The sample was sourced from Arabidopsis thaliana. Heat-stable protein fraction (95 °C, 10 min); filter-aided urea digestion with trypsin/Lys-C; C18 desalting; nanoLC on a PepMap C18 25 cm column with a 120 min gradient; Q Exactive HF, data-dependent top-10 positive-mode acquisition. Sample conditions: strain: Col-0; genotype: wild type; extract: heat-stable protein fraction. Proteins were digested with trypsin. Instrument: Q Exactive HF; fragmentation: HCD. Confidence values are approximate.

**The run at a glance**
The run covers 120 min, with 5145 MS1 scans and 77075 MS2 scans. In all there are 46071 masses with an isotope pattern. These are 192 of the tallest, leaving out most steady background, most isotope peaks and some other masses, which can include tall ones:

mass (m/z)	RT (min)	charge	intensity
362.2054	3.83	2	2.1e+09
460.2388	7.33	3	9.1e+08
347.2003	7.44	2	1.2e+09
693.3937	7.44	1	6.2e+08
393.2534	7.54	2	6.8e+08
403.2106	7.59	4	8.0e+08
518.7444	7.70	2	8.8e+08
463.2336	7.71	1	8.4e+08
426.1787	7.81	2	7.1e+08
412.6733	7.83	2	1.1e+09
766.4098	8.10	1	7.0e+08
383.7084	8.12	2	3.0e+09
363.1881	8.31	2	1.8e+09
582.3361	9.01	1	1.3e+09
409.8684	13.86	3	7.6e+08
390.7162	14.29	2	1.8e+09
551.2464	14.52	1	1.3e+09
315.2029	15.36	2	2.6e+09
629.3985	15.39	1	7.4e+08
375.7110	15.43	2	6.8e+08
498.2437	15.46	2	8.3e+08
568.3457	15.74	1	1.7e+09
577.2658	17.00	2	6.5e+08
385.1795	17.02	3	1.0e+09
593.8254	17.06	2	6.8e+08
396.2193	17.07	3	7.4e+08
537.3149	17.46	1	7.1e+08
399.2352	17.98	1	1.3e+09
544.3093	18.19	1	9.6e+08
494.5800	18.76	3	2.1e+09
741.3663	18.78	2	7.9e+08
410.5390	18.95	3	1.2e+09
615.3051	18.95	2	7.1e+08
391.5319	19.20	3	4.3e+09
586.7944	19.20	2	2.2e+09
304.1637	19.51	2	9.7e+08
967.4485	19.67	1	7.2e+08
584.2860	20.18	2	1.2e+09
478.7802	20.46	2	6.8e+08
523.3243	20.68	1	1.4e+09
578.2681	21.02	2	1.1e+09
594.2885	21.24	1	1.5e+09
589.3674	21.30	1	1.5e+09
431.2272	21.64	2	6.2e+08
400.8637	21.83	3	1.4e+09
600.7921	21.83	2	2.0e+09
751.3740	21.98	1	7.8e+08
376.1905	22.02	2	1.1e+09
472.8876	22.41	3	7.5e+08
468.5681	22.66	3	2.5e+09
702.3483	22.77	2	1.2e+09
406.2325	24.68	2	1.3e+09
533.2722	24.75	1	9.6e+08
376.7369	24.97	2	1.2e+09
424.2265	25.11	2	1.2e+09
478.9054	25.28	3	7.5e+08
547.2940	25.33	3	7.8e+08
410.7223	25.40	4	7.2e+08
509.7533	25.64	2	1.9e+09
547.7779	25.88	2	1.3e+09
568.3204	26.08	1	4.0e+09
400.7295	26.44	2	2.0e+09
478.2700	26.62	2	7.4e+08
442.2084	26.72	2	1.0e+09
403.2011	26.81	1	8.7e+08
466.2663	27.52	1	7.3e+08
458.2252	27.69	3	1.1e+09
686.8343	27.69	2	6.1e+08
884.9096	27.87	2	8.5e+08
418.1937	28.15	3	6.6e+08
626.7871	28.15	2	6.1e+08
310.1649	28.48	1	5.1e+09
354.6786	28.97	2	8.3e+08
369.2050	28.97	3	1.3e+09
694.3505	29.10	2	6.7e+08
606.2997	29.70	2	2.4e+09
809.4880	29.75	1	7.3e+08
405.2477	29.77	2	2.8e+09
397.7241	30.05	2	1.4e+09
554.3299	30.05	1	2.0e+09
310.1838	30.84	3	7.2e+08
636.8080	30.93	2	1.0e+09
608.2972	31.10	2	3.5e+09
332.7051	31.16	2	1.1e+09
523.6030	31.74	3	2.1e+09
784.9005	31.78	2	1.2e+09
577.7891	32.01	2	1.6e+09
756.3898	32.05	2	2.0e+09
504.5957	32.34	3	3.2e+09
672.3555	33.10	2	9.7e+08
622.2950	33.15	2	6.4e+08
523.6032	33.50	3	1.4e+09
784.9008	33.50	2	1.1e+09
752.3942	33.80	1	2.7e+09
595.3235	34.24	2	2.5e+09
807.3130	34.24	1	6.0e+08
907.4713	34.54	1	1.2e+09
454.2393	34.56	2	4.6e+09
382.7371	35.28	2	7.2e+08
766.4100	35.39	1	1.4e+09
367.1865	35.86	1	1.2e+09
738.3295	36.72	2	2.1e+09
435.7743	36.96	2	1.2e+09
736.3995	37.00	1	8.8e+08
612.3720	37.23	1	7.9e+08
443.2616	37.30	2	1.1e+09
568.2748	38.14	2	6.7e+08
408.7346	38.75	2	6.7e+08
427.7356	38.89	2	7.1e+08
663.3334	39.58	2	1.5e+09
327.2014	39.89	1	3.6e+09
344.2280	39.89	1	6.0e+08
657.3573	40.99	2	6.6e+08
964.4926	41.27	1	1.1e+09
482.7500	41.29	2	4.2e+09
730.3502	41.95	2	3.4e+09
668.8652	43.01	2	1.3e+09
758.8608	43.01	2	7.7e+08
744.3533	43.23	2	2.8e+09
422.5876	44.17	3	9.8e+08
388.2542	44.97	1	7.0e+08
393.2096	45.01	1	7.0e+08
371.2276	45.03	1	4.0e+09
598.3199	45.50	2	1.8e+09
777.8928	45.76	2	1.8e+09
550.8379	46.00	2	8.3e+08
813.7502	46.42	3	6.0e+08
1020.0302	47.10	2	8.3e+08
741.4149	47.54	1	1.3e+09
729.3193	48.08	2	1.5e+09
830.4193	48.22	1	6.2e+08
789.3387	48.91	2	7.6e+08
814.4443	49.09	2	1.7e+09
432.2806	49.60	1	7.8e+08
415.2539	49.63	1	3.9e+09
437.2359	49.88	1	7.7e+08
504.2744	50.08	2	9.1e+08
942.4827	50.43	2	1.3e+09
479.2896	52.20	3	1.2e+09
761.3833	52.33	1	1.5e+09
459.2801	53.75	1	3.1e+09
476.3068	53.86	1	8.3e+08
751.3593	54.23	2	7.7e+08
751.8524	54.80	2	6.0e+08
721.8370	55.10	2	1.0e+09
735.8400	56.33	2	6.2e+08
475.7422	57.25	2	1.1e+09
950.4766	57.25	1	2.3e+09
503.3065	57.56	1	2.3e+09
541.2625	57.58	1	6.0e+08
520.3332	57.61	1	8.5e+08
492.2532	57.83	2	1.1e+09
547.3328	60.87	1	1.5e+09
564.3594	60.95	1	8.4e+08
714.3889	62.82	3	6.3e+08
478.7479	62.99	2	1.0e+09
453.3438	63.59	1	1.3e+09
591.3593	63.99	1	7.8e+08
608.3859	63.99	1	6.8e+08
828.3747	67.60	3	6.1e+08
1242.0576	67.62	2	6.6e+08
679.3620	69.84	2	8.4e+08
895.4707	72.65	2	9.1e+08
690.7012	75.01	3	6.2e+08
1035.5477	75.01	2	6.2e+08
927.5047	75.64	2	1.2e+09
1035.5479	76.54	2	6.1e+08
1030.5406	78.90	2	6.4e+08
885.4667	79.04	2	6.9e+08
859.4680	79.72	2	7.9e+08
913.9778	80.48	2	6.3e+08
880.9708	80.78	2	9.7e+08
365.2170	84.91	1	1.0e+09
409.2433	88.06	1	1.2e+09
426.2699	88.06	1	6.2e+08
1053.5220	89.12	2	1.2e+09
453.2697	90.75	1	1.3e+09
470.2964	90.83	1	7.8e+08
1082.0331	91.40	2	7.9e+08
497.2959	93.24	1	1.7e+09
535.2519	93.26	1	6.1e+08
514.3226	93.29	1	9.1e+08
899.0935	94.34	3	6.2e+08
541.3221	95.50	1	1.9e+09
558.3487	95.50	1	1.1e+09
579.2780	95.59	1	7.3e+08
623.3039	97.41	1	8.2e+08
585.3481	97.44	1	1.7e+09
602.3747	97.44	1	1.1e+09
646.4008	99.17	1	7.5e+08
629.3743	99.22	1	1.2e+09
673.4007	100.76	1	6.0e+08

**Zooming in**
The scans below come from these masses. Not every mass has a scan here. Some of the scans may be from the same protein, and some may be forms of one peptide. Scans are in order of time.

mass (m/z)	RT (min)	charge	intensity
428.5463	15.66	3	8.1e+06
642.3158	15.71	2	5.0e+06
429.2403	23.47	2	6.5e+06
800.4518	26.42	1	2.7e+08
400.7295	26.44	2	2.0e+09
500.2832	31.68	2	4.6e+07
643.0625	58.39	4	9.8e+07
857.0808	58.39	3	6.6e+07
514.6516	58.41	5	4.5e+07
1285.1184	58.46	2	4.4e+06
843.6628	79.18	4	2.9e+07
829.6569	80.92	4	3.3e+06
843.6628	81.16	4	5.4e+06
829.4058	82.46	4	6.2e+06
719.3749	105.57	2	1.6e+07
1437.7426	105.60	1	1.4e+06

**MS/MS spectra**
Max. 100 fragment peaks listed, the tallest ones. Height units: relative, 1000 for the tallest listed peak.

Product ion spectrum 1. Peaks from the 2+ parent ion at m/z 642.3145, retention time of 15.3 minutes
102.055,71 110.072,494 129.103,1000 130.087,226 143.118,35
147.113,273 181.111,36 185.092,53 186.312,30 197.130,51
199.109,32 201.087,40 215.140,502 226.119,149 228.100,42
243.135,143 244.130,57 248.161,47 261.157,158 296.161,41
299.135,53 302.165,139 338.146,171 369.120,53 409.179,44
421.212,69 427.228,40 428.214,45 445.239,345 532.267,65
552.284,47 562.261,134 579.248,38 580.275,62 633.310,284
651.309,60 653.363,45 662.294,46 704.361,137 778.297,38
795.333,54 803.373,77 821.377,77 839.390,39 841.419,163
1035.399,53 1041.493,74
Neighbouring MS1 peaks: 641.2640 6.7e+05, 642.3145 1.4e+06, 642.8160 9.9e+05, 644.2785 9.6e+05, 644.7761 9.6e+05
Peak assignments:
y1	147.11
y2	261.16
y4	445.24
y5	532.27
y6	633.31
y7	704.36
y8	841.42
y8++	421.21
y10	1041.49
b2	243.14
b5	580.28
b6	651.31
b8	839.39
y1-H2O	129.10
y1-NH3	130.09
y2-NH3	244.13
y4-H2O	427.23
y4-NH3	428.21
b3-H2O	296.16
b5-H2O	562.26
b8-H2O	821.38
a1	102.06
a2	215.14
internal-SP	185.09
internal-AE	201.09
internal-PSN	299.14
internal-AEH	338.15
imm. H	110.07
Possible identities: {"ELAEHATSPSNK": 0.99}

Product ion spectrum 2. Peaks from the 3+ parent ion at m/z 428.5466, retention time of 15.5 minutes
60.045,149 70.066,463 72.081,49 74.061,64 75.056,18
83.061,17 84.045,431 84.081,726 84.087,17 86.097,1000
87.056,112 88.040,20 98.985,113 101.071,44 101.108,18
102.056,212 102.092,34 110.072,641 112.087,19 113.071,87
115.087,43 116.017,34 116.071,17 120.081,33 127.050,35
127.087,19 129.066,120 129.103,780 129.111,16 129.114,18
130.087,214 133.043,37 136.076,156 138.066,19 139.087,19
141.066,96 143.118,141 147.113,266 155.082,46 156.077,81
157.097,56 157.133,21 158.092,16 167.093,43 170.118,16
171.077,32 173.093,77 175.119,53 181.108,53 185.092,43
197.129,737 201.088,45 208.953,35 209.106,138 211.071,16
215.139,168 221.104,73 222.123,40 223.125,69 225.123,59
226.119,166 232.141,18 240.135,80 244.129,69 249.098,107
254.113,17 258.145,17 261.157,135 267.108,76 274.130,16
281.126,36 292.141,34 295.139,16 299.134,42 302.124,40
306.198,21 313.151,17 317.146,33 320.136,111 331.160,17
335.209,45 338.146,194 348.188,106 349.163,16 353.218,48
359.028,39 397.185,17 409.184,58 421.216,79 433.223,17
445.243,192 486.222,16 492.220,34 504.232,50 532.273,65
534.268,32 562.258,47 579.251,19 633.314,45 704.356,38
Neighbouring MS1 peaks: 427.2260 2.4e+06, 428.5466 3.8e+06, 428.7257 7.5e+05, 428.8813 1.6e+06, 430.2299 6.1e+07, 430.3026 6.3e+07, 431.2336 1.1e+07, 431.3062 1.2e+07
The same neutral mass as scan 1, at another charge and at about the same time. Recurring here: that scan's y1, y2, y4, y5, y6, y7 and y8++.
Peak assignments:
y1	147.11
y1++	74.06
y2	261.16
y3	348.19
y4	445.24
y4++	223.13
y5	532.27
y6	633.31
y7	704.36
y8++	421.22
y1-H2O	129.10
y1-NH3	130.09
y2-NH3	244.13
y3-NH3	331.16
b2-H2O	225.12
b5-H2O	562.26
a1	102.06
a2	215.14
internal-PSN-H2O	281.13
internal-PSN	299.13
internal-AEH-H2O	320.14
internal-AEH	338.15
internal-HATS	397.19
internal-AEHA	409.18
imm. S	60.05
imm. P	70.07
imm. E-H2O	84.05
imm. K-NH3	84.08
imm. L/I	86.10
imm. N	87.06
imm. K	101.11
imm. H	110.07
Possible identities: {"ELAEHATSPSNK": 0.99}

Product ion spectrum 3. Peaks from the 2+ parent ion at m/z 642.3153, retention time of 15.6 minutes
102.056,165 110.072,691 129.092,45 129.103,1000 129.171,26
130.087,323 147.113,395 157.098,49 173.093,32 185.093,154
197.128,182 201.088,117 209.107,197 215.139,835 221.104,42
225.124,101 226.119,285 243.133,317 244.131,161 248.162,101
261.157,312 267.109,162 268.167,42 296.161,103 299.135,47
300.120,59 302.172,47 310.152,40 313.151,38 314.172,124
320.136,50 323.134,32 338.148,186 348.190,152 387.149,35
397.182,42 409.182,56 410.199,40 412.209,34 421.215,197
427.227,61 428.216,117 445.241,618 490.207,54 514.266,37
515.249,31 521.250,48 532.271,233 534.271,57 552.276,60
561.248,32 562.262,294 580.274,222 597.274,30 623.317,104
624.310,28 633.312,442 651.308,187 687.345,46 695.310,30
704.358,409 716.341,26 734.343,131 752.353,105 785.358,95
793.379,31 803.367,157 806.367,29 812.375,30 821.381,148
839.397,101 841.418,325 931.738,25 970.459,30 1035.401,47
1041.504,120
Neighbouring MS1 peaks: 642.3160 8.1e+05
The same precursor as scan 1 and at about the same time. Shared peaks include that scan's y2, y4, y5, y6, y7, y8, y8++ and y10.
Peak assignments:
y1	147.11
y2	261.16
y3	348.19
y4	445.24
y5	532.27
y6	633.31
y7	704.36
y8	841.42
y8++	421.22
y9	970.46
y10	1041.50
y10++	521.25
b2	243.13
b3	314.17
b5	580.27
b6	651.31
b7	752.35
b8	839.40
y1-H2O	129.10
y1-NH3	130.09
y2-NH3	244.13
y4-H2O	427.23
y4-NH3	428.22
y5-H2O	514.27
y5-NH3	515.25
y8-H2O++	412.21
b2-H2O	225.12
b3-H2O	296.16
b5-H2O	562.26
b7-H2O	734.34
b8-H2O	821.38
a1	102.06
a2	215.14
a5	552.28
a6	623.32
internal-SP-CO	157.10
internal-AT	173.09
internal-SP	185.09
internal-AE	201.09
internal-EH	267.11
internal-PSN	299.14
internal-HAT	310.15
internal-AEH-H2O	320.14
internal-AEH	338.15
internal-HATS	397.18
internal-AEHA	409.18
imm. H	110.07
Possible identities: {"ELAEHATSPSNK": 0.99}

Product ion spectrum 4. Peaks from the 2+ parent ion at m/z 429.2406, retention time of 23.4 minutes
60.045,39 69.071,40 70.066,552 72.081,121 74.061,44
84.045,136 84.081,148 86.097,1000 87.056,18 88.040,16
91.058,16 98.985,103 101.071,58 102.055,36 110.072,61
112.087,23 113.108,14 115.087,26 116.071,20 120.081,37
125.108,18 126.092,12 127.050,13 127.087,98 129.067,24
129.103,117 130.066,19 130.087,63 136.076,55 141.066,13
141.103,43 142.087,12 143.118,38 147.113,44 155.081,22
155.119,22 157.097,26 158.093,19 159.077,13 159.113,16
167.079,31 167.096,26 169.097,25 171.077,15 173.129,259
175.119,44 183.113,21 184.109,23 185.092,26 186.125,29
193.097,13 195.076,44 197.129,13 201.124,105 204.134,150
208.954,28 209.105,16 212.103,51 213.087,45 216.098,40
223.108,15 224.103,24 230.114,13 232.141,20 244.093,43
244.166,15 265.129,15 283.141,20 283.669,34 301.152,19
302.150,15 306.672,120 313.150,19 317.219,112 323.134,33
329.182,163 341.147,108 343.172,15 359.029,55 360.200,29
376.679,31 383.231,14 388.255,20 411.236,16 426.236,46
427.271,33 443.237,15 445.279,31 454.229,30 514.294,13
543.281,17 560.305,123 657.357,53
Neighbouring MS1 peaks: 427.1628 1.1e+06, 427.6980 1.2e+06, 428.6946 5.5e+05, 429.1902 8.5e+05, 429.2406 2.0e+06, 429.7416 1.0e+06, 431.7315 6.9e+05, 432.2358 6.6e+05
Peak assignments: none made
Possible identities: not identified

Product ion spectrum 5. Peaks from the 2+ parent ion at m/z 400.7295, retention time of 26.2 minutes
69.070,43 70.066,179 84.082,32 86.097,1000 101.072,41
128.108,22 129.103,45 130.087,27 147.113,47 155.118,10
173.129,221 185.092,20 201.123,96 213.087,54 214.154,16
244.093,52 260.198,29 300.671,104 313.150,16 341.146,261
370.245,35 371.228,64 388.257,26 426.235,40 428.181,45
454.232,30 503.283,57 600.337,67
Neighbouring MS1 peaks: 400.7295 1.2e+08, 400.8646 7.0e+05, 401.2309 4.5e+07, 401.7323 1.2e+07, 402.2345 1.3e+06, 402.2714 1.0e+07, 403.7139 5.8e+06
Peak assignments:
y1	147.11
y2	260.20
y3	388.26
y4	503.28
y5	600.34
y5++	300.67
b2	201.12
y1-H2O	129.10
y1-NH3	130.09
y3-H2O	370.25
y3-NH3	371.23
a2	173.13
internal-SP	185.09
internal-PD	213.09
internal-DQ	244.09
internal-PDQ	341.15
internal-SPDQ	428.18
internal-PDQI	454.23
imm. P	70.07
imm. K-NH3	84.08
imm. L/I	86.10
imm. Q	101.07
Possible identities: {"ISPDQIK": 0.85}

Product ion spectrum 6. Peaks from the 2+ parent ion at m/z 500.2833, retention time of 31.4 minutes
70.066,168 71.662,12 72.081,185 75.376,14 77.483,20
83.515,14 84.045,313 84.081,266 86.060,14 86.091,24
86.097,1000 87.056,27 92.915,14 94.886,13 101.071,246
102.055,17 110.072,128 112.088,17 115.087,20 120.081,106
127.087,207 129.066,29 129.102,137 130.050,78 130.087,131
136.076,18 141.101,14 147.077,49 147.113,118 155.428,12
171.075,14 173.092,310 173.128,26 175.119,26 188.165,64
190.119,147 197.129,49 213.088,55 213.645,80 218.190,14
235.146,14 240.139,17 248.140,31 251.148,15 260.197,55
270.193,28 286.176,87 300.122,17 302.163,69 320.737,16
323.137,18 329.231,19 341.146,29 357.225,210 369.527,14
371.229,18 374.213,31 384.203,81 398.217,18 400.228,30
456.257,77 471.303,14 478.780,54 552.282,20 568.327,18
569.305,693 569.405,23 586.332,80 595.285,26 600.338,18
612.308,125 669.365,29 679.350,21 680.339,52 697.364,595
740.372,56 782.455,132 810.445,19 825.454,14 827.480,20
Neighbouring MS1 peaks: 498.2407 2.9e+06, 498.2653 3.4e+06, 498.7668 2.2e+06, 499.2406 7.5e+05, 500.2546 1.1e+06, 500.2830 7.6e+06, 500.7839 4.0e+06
Peak assignments: none made
Possible identities: not identified

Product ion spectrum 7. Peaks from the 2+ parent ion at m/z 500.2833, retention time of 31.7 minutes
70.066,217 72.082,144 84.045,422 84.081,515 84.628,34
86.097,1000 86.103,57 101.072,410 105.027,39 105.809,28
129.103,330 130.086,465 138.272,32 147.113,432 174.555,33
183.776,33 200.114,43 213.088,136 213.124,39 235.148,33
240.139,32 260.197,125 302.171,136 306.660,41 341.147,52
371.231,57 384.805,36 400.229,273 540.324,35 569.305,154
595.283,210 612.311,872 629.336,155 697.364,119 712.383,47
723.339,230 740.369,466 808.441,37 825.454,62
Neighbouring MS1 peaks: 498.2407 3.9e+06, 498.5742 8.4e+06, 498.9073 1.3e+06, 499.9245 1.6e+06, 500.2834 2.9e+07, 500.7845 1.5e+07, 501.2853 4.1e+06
Against scan 5, this peptide measures about 199.11 Da heavier. The peaks in common include scan 5's y1 and y2. Shifted by that mass: scan 5's b2 to 400.23 (b3 here).
Peak assignments:
y1	147.11
y2	260.20
b1	200.11
b3	400.23
b5	612.31
b5++	306.66
b6	740.37
y1-H2O	129.10
y1-NH3	130.09
y3-NH3	371.23
b4-H2O++	240.14
b5-NH3	595.28
b6-NH3	723.34
internal-PD	213.09
internal-PDQ	341.15
imm. P	70.07
imm. Q-NH3	84.05
imm. K-NH3	84.08
imm. L/I	86.10
imm. Q	101.07
Possible identities: {"[+43.0058]-RISPDQIK": 0.85}

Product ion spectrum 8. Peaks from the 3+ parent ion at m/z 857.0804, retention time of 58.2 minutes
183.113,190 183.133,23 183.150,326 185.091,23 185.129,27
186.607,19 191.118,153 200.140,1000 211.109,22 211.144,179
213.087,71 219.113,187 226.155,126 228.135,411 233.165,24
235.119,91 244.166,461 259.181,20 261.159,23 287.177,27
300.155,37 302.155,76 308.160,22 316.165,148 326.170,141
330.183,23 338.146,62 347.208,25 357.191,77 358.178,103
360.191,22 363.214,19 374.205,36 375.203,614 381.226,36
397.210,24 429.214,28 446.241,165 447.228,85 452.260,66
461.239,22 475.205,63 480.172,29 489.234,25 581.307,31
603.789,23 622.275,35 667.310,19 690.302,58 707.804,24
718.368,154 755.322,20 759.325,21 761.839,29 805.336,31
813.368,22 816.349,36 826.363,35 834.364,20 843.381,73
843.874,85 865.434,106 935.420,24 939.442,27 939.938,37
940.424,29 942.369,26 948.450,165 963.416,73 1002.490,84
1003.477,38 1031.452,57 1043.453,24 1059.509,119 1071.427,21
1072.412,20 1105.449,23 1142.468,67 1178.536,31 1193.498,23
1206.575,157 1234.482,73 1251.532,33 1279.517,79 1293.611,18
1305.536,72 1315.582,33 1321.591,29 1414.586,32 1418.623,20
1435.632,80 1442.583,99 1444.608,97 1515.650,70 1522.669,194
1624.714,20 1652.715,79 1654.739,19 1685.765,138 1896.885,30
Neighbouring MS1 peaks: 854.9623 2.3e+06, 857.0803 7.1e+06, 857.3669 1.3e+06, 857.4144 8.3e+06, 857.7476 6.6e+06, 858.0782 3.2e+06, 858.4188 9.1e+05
Peak assignments:
y2	244.17
y3	381.23
y3++	191.12
y4	452.26
y5	581.31
y6	718.37
y7	865.43
y8	1002.49
y9	1059.51
y10	1206.58
y10++	603.79
y11	1321.59
y12	1435.63
y13	1522.67
y13++	761.84
y14	1685.77
y14++	843.38
y16++	948.45
b2	228.14
b3	375.20
b4	446.24
y2-H2O	226.16
y3-H2O	363.21
y12-NH3	1418.62
y14-H2O++	834.36
y16-H2O++	939.44
y16-NH3++	939.94
b2-NH3	211.11
b3-H2O	357.19
b3-NH3	358.18
b4-NH3	429.21
a2	200.14
a3	347.21
internal-PI-CO	183.15
internal-DP-CO	185.09
internal-AI	185.13
internal-PI	211.14
internal-DP	213.09
internal-FA	219.11
internal-LF-CO	233.17
internal-HP	235.12
internal-LF	261.16
internal-AID	300.16
internal-IDP	326.17
internal-HEA	338.15
internal-PIY	374.21
internal-AIDP	397.21
internal-FAID	447.23
internal-PIYS	461.24
internal-HEAH	475.21
internal-YSND	480.17
internal-DPIY	489.23
Possible identities: {"NLFAIDPIYSNDFGHFHEAHPK": 0.99}

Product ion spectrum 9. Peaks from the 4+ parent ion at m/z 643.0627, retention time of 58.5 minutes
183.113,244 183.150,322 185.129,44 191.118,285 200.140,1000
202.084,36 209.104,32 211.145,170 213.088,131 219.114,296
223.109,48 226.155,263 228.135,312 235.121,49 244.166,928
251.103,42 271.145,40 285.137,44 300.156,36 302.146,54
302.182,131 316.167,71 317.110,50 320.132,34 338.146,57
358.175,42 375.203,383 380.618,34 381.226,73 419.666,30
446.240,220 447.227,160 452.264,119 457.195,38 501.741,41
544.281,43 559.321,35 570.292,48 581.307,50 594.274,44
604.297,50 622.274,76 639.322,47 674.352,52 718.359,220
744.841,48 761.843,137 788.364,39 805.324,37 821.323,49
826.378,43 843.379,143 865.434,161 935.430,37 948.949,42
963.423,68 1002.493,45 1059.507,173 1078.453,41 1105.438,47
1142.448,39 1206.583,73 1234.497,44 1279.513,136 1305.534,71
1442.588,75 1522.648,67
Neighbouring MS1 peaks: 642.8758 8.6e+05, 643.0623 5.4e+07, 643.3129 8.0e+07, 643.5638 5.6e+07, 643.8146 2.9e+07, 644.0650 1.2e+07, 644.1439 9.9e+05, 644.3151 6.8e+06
The same neutral mass as scan 8, in a different charge state and at about the same time. Recurring here: that scan's y5, y6, y7, y8, y9, y10, y13++ and y14++.
Peak assignments:
y2	244.17
y3	381.23
y3++	191.12
y4	452.26
y5	581.31
y6	718.36
y7	865.43
y8	1002.49
y9	1059.51
y10	1206.58
y13++	761.84
y14++	843.38
b2	228.14
b3	375.20
b4	446.24
b5	559.32
b6	674.35
y2-H2O	226.16
b3-NH3	358.18
a2	200.14
internal-PI-CO	183.15
internal-AI	185.13
internal-SN	202.08
internal-AH	209.10
internal-PI	211.15
internal-DP	213.09
internal-FA	219.11
internal-YS-CO	223.11
internal-HP	235.12
internal-YS	251.10
internal-HF	285.14
internal-AID	300.16
internal-SND	317.11
internal-HEA	338.15
internal-FAID	447.23
Possible identities: {"NLFAIDPIYSNDFGHFHEAHPK": 0.99}

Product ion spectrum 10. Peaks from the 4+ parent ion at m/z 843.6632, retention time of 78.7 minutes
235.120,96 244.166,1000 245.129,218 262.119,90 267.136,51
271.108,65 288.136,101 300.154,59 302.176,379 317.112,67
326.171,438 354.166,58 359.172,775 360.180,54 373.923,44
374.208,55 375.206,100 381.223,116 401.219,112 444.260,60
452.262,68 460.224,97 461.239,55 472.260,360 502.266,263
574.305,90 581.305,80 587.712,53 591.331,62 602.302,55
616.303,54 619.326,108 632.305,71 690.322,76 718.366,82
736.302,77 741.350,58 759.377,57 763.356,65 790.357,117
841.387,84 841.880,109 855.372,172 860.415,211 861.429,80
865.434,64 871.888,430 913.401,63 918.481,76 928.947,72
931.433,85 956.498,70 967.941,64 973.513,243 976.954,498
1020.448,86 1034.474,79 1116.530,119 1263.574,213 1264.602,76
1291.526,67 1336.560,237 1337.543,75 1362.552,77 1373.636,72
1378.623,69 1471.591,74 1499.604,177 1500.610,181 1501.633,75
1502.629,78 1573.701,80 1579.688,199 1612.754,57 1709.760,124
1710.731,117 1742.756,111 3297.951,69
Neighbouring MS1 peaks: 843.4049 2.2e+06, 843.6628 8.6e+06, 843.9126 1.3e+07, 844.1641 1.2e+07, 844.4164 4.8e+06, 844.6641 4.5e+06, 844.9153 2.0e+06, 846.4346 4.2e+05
Against scan 9, this peptide measures about 802.40 Da heavier. The peaks in common include scan 9's y2, y3, y4, y5, y6 and y7.
Peak assignments:
y2	244.17
y3	381.22
y4	452.26
y5	581.31
y6	718.37
y7	865.43
y9	1116.53
y10++	632.31
y11	1378.62
y13	1579.69
y13++	790.36
y14	1742.76
y14++	871.89
y16++	976.95
y17++	1034.47
b3	401.22
b4	502.27
b8	973.51
y16-H2O++	967.94
b8-NH3	956.50
internal-AID	300.15
internal-SND	317.11
internal-IDP	326.17
internal-PFN	359.17
internal-PIY	374.21
internal-FNL	375.21
internal-PIYS	461.24
internal-PFNL	472.26
internal-PFNLF	619.33
Possible identities: {"TLWTPFNLFAIDPIYSNDFGH[+57.0215]FHEAHPK": 0.70}

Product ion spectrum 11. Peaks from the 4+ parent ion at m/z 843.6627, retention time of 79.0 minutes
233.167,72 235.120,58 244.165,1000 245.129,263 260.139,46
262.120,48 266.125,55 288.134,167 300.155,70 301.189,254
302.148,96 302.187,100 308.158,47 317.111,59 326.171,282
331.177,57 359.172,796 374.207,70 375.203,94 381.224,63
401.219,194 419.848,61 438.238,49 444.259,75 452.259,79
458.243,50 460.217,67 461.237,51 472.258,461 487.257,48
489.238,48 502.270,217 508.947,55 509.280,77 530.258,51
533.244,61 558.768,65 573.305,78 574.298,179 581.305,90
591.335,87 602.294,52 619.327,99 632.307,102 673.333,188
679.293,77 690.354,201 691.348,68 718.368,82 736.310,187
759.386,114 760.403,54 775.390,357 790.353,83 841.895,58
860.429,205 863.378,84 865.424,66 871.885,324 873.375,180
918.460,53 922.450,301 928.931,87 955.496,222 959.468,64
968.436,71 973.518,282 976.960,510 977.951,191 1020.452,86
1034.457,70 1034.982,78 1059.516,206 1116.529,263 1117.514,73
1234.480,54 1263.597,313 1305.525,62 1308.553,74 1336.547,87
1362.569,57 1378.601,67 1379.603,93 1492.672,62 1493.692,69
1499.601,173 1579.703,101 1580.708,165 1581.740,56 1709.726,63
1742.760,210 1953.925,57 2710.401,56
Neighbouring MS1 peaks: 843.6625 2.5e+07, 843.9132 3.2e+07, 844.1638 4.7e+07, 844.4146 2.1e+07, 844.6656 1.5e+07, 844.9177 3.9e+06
Relative to scan 9, the neutral mass is about 802.40 Da heavier. Recurring here: scan 9's y2, y3, y4 and y5.
Peak assignments:
y2	244.17
y3	381.22
y4	452.26
y5	581.31
y6	775.39
y7	922.45
y7+++	308.16
y8	1059.52
y8++	530.26
y9	1116.53
y9++	558.77
y10	1263.60
y10++	632.31
y11	1378.60
y11+++	460.22
y12	1492.67
y13	1579.70
y13++	790.35
y14	1742.76
y14++	871.89
y16++	976.96
y17++	1034.46
b3	401.22
b4	502.27
b7	860.43
b8	973.52
y14-NH3++	863.38
y16-NH3++	968.44
y19-H2O++	1117.51
b8-H2O	955.50
internal-HP	235.12
internal-PF	245.13
internal-WT-CO	260.14
internal-FN	262.12
internal-WT	288.13
internal-AID	300.16
internal-SND	317.11
internal-IDP	326.17
internal-PFN	359.17
internal-PIY	374.21
internal-FNL	375.20
internal-PIYS	461.24
internal-PFNL	472.26
internal-PFNLF	619.33
y11 M+1	1379.60
y13 M+1	1580.71
Possible identities: {"TLWTPFNLFAIDPIYSNDFGHFH[+57.0215]EAHPK": 0.55, "TLWTPFNLFAIDPIYSNDFGH[+57.0215]FHEAHPK": 0.15}
Same sequence; the site is what is uncertain.

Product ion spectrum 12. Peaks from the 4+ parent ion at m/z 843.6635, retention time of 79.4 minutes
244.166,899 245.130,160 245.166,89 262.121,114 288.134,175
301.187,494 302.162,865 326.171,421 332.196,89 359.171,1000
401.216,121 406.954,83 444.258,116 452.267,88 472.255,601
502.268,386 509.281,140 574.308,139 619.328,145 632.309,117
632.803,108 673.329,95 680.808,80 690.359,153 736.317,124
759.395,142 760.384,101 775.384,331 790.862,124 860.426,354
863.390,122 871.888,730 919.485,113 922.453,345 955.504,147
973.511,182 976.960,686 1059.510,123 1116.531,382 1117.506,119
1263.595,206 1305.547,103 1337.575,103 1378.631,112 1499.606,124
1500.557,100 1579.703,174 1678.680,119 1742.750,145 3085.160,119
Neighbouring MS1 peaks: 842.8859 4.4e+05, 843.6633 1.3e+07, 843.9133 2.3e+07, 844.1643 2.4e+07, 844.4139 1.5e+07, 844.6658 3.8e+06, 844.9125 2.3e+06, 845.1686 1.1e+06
Peak assignments:
y2	244.17
y4	509.28
y6	775.38
y7	922.45
y8	1059.51
y9	1116.53
y10	1263.60
y10++	632.31
y11	1378.63
y13	1579.70
y14	1742.75
y14++	871.89
y16++	976.96
b3	401.22
b4	502.27
b7	860.43
b8	973.51
y11-H2O++	680.81
y19-H2O++	1117.51
b8-H2O	955.50
internal-PF	245.13
internal-FN	262.12
internal-WT	288.13
internal-IDP	326.17
internal-LFA	332.20
internal-PFN	359.17
internal-PFNL	472.26
internal-PFNLF	619.33
internal-PFNLFA	690.36
Possible identities: {"TLWTPFNLFAIDPIYSNDFGHFHEAH[+57.0215]PK": 0.55, "TLWTPFNLFAIDPIYSNDFGHFH[+57.0215]EAHPK": 0.10}
Same sequence; the site is what is uncertain.

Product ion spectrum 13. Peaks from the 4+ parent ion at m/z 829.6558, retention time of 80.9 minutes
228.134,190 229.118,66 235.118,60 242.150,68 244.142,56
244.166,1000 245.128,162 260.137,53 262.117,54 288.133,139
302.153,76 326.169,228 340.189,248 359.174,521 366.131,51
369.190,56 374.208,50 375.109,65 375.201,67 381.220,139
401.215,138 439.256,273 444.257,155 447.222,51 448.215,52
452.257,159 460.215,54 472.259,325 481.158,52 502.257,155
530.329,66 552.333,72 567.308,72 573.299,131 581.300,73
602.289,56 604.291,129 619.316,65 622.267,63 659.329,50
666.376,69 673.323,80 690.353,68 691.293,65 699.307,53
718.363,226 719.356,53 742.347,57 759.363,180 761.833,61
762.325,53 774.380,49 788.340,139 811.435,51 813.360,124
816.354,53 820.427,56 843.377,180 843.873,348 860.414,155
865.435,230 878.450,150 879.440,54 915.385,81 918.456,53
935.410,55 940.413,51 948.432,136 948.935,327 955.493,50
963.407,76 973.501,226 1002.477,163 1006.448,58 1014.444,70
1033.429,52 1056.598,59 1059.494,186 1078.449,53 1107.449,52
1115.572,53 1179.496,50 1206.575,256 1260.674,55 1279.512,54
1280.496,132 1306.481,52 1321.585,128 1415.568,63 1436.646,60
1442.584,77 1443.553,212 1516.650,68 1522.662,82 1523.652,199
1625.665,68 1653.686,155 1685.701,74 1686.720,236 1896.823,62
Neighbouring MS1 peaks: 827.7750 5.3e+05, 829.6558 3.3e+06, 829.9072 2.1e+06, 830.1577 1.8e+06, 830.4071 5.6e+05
Relative to scan 9, the neutral mass is about 746.37 Da heavier. Shared peaks include that scan's y3, y4, y5, y6, y7, y8, y9 and y10.
Peak assignments:
y2	244.17
y3	381.22
y4	452.26
y5	581.30
y6	718.36
y7	865.44
y8	1002.48
y9	1059.49
y10	1206.58
y11	1321.59
y12	1436.65
y13	1523.65
y13++	762.33
y14	1686.72
y14++	843.87
y16	1896.82
y16++	948.94
y17++	1006.45
b3	401.22
b4	502.26
b7	860.41
b8	973.50
y16-NH3++	940.41
b8-H2O	955.49
internal-IDP	326.17
internal-PIY	374.21
internal-FNL	375.20
internal-FAID	447.22
internal-TPFN	460.22
internal-PFNLF	619.32
internal-PFNLFA	690.35
internal-PIYSN[+0.9840]D	691.29
Possible identities: {"TLWTPFNLFAIDPIYSN[+0.9840]DFGHFHEAHPK": 0.95}

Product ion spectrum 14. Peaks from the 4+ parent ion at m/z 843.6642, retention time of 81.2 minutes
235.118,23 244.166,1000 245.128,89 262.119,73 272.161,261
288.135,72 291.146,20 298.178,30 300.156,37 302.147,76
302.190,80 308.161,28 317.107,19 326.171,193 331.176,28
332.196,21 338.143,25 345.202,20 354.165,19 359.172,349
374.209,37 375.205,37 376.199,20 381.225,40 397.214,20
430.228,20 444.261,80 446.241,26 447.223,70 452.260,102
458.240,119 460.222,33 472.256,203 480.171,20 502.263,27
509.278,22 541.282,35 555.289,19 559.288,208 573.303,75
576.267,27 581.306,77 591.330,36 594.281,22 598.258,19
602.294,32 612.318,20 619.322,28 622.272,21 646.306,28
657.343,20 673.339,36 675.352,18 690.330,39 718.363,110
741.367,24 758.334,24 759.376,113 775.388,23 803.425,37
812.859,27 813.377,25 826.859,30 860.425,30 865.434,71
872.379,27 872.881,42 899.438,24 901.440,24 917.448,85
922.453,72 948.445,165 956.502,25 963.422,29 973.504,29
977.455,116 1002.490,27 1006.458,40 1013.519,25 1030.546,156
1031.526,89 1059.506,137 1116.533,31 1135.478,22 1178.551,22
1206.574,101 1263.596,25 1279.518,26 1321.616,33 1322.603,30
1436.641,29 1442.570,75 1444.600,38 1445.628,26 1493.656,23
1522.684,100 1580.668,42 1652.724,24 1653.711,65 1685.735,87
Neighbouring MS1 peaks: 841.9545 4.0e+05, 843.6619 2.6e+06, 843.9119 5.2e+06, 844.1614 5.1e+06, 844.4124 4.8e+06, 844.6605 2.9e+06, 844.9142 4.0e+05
Against scan 13, this peptide measures about 56.03 Da heavier. Recurring here: that scan's y3, y4, y5, y6, y7, y8, y9 and y10.
Peak assignments:
y2	244.17
y3	381.23
y4	452.26
y5	581.31
y6	718.36
y7	865.43
y8	1002.49
y9	1059.51
y10	1206.57
y11	1321.62
y13	1522.68
y14	1685.74
y16++	948.45
b2	272.16
b3	458.24
b4	559.29
b7	917.45
b8	1030.55
b4-H2O	541.28
b7-H2O	899.44
b8-NH3	1013.52
internal-HP	235.12
internal-PF	245.13
internal-FN	262.12
internal-WT	288.14
internal-AID	300.16
internal-SND	317.11
internal-IDP	326.17
internal-LFA	332.20
internal-PFN	359.17
internal-PIY	374.21
internal-FNL	375.21
internal-NLFA	446.24
internal-FAID	447.22
internal-TPFN	460.22
internal-PFNL	472.26
internal-YSND	480.17
internal-PFNLF	619.32
Possible identities: {"[+57.0215]-TLWTPFNLFAIDPIYSNDFGHFHEAHPK": 0.70}

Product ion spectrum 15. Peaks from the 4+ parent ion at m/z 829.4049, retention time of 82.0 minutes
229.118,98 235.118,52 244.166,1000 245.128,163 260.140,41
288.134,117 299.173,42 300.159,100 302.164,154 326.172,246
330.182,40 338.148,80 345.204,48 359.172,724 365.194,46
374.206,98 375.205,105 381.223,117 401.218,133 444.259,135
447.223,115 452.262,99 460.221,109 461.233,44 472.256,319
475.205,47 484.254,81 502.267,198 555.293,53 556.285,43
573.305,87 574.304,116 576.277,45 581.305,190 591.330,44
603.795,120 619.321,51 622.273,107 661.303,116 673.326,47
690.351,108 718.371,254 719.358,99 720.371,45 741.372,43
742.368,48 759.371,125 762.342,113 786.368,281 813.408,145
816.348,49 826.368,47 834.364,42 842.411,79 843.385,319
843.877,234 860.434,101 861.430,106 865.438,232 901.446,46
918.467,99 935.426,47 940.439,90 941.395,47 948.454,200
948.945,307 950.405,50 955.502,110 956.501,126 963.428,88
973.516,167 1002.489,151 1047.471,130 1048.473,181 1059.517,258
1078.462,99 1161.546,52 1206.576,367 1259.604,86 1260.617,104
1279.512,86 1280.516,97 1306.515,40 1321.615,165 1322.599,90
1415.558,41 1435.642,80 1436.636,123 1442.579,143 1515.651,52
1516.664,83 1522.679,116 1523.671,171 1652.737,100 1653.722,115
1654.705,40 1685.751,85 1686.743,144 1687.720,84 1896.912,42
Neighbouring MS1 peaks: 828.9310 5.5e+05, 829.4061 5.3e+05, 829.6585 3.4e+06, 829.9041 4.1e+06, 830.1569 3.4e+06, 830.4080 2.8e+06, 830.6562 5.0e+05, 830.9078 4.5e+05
Compared with scan 13, this peptide measures about 1.00 Da lighter. Recurring here: scan 13's y3, y4, y5, y6, y7, y8, y9 and y10. Shifted by that mass, divided by the ion's charge: scan 13's y12 to 1435.64, y13 to 1522.68, y14 to 1685.75, y14++ to 843.39, y16++ to 948.45.
Peak assignments:
y2	244.17
y3	381.22
y4	452.26
y5	581.31
y6	718.37
y7	865.44
y8	1002.49
y9	1059.52
y10	1206.58
y10++	603.80
y11	1321.62
y11++	661.30
y12	1435.64
y13	1522.68
y14	1685.75
y14++	843.39
y16++	948.45
b3	401.22
b4	502.27
b7	860.43
b8	973.52
y14-H2O++	834.36
b4-H2O	484.25
b7-H2O	842.41
b8-H2O	955.50
b8-NH3	956.50
internal-AID	300.16
internal-IDP	326.17
internal-HEA	338.15
internal-PFN	359.17
internal-PIY	374.21
internal-FNL	375.21
internal-FAID	447.22
internal-TPFN	460.22
internal-PFNL	472.26
internal-HEAH	475.21
internal-PFNLF	619.32
y12 M+1	1436.64
y13 M+1	1523.67
y14 M+1	1686.74
Possible identities: {"TLWTPFNLFAIDPIYSNDFGHFHEAHPK": 0.99}

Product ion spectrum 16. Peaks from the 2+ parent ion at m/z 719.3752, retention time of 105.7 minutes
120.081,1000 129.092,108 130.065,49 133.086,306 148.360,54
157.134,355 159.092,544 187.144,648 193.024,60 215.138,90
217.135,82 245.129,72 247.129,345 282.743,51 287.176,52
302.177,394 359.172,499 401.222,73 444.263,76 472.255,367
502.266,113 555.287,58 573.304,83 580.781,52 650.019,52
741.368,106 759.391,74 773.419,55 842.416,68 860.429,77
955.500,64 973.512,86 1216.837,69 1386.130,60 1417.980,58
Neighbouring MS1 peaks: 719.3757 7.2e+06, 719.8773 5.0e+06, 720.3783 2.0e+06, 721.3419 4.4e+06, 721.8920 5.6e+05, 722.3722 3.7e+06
Relative to scan 15, the neutral mass is about 1876.85 Da lighter. Shared peaks include scan 15's b3, b4, b7 and b8.
Peak assignments:
y2	247.13
b2	215.14
b3	401.22
b4	502.27
b7	860.43
b8	973.51
b7-H2O	842.42
b8-H2O	955.50
a2	187.14
internal-PF-CO	217.14
internal-PF	245.13
internal-PFN	359.17
internal-PFNL	472.26
imm. F	120.08
imm. W	159.09
Possible identities: {"TLWTPFNLFAID": 0.99}

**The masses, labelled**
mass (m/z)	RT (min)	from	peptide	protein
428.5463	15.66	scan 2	ELAEHATSPSNK	PAP85
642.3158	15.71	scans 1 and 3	ELAEHATSPSNK	PAP85
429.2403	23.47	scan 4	no label	-
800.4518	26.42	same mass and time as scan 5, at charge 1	ISPDQIK	PAP85
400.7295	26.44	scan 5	ISPDQIK	PAP85
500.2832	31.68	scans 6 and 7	[+43.0058]-RISPDQIK	PAP85
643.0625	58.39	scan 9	NLFAIDPIYSNDFGHFHEAHPK	PAP85
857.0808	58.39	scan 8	NLFAIDPIYSNDFGHFHEAHPK	PAP85
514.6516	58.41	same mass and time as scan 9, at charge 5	NLFAIDPIYSNDFGHFHEAHPK	PAP85
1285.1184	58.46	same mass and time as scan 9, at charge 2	NLFAIDPIYSNDFGHFHEAHPK	PAP85
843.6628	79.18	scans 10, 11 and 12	TLWTPFNLFAIDPIYSNDFGH[+57.0215]FHEAHPK (uncertain)	PAP85, if the peptide is right
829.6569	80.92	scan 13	TLWTPFNLFAIDPIYSN[+0.9840]DFGHFHEAHPK	PAP85
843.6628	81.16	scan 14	[+57.0215]-TLWTPFNLFAIDPIYSNDFGHFHEAHPK (uncertain)	PAP85, if the peptide is right
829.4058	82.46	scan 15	TLWTPFNLFAIDPIYSNDFGHFHEAHPK	PAP85
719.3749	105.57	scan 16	TLWTPFNLFAID	PAP85
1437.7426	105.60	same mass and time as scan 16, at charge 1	TLWTPFNLFAID	PAP85

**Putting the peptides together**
- Scans 1, 2, 3, 5, 7, 8, 9, 13, 15 and 16: 6 peptides of Vicilin-like seed storage protein At3g22640 (PAP85, Q9LUJ7). These scans cover residues 239-258 and 273-300 of its 486 residues. Scans 10, 11, 12 and 14 may belong here too.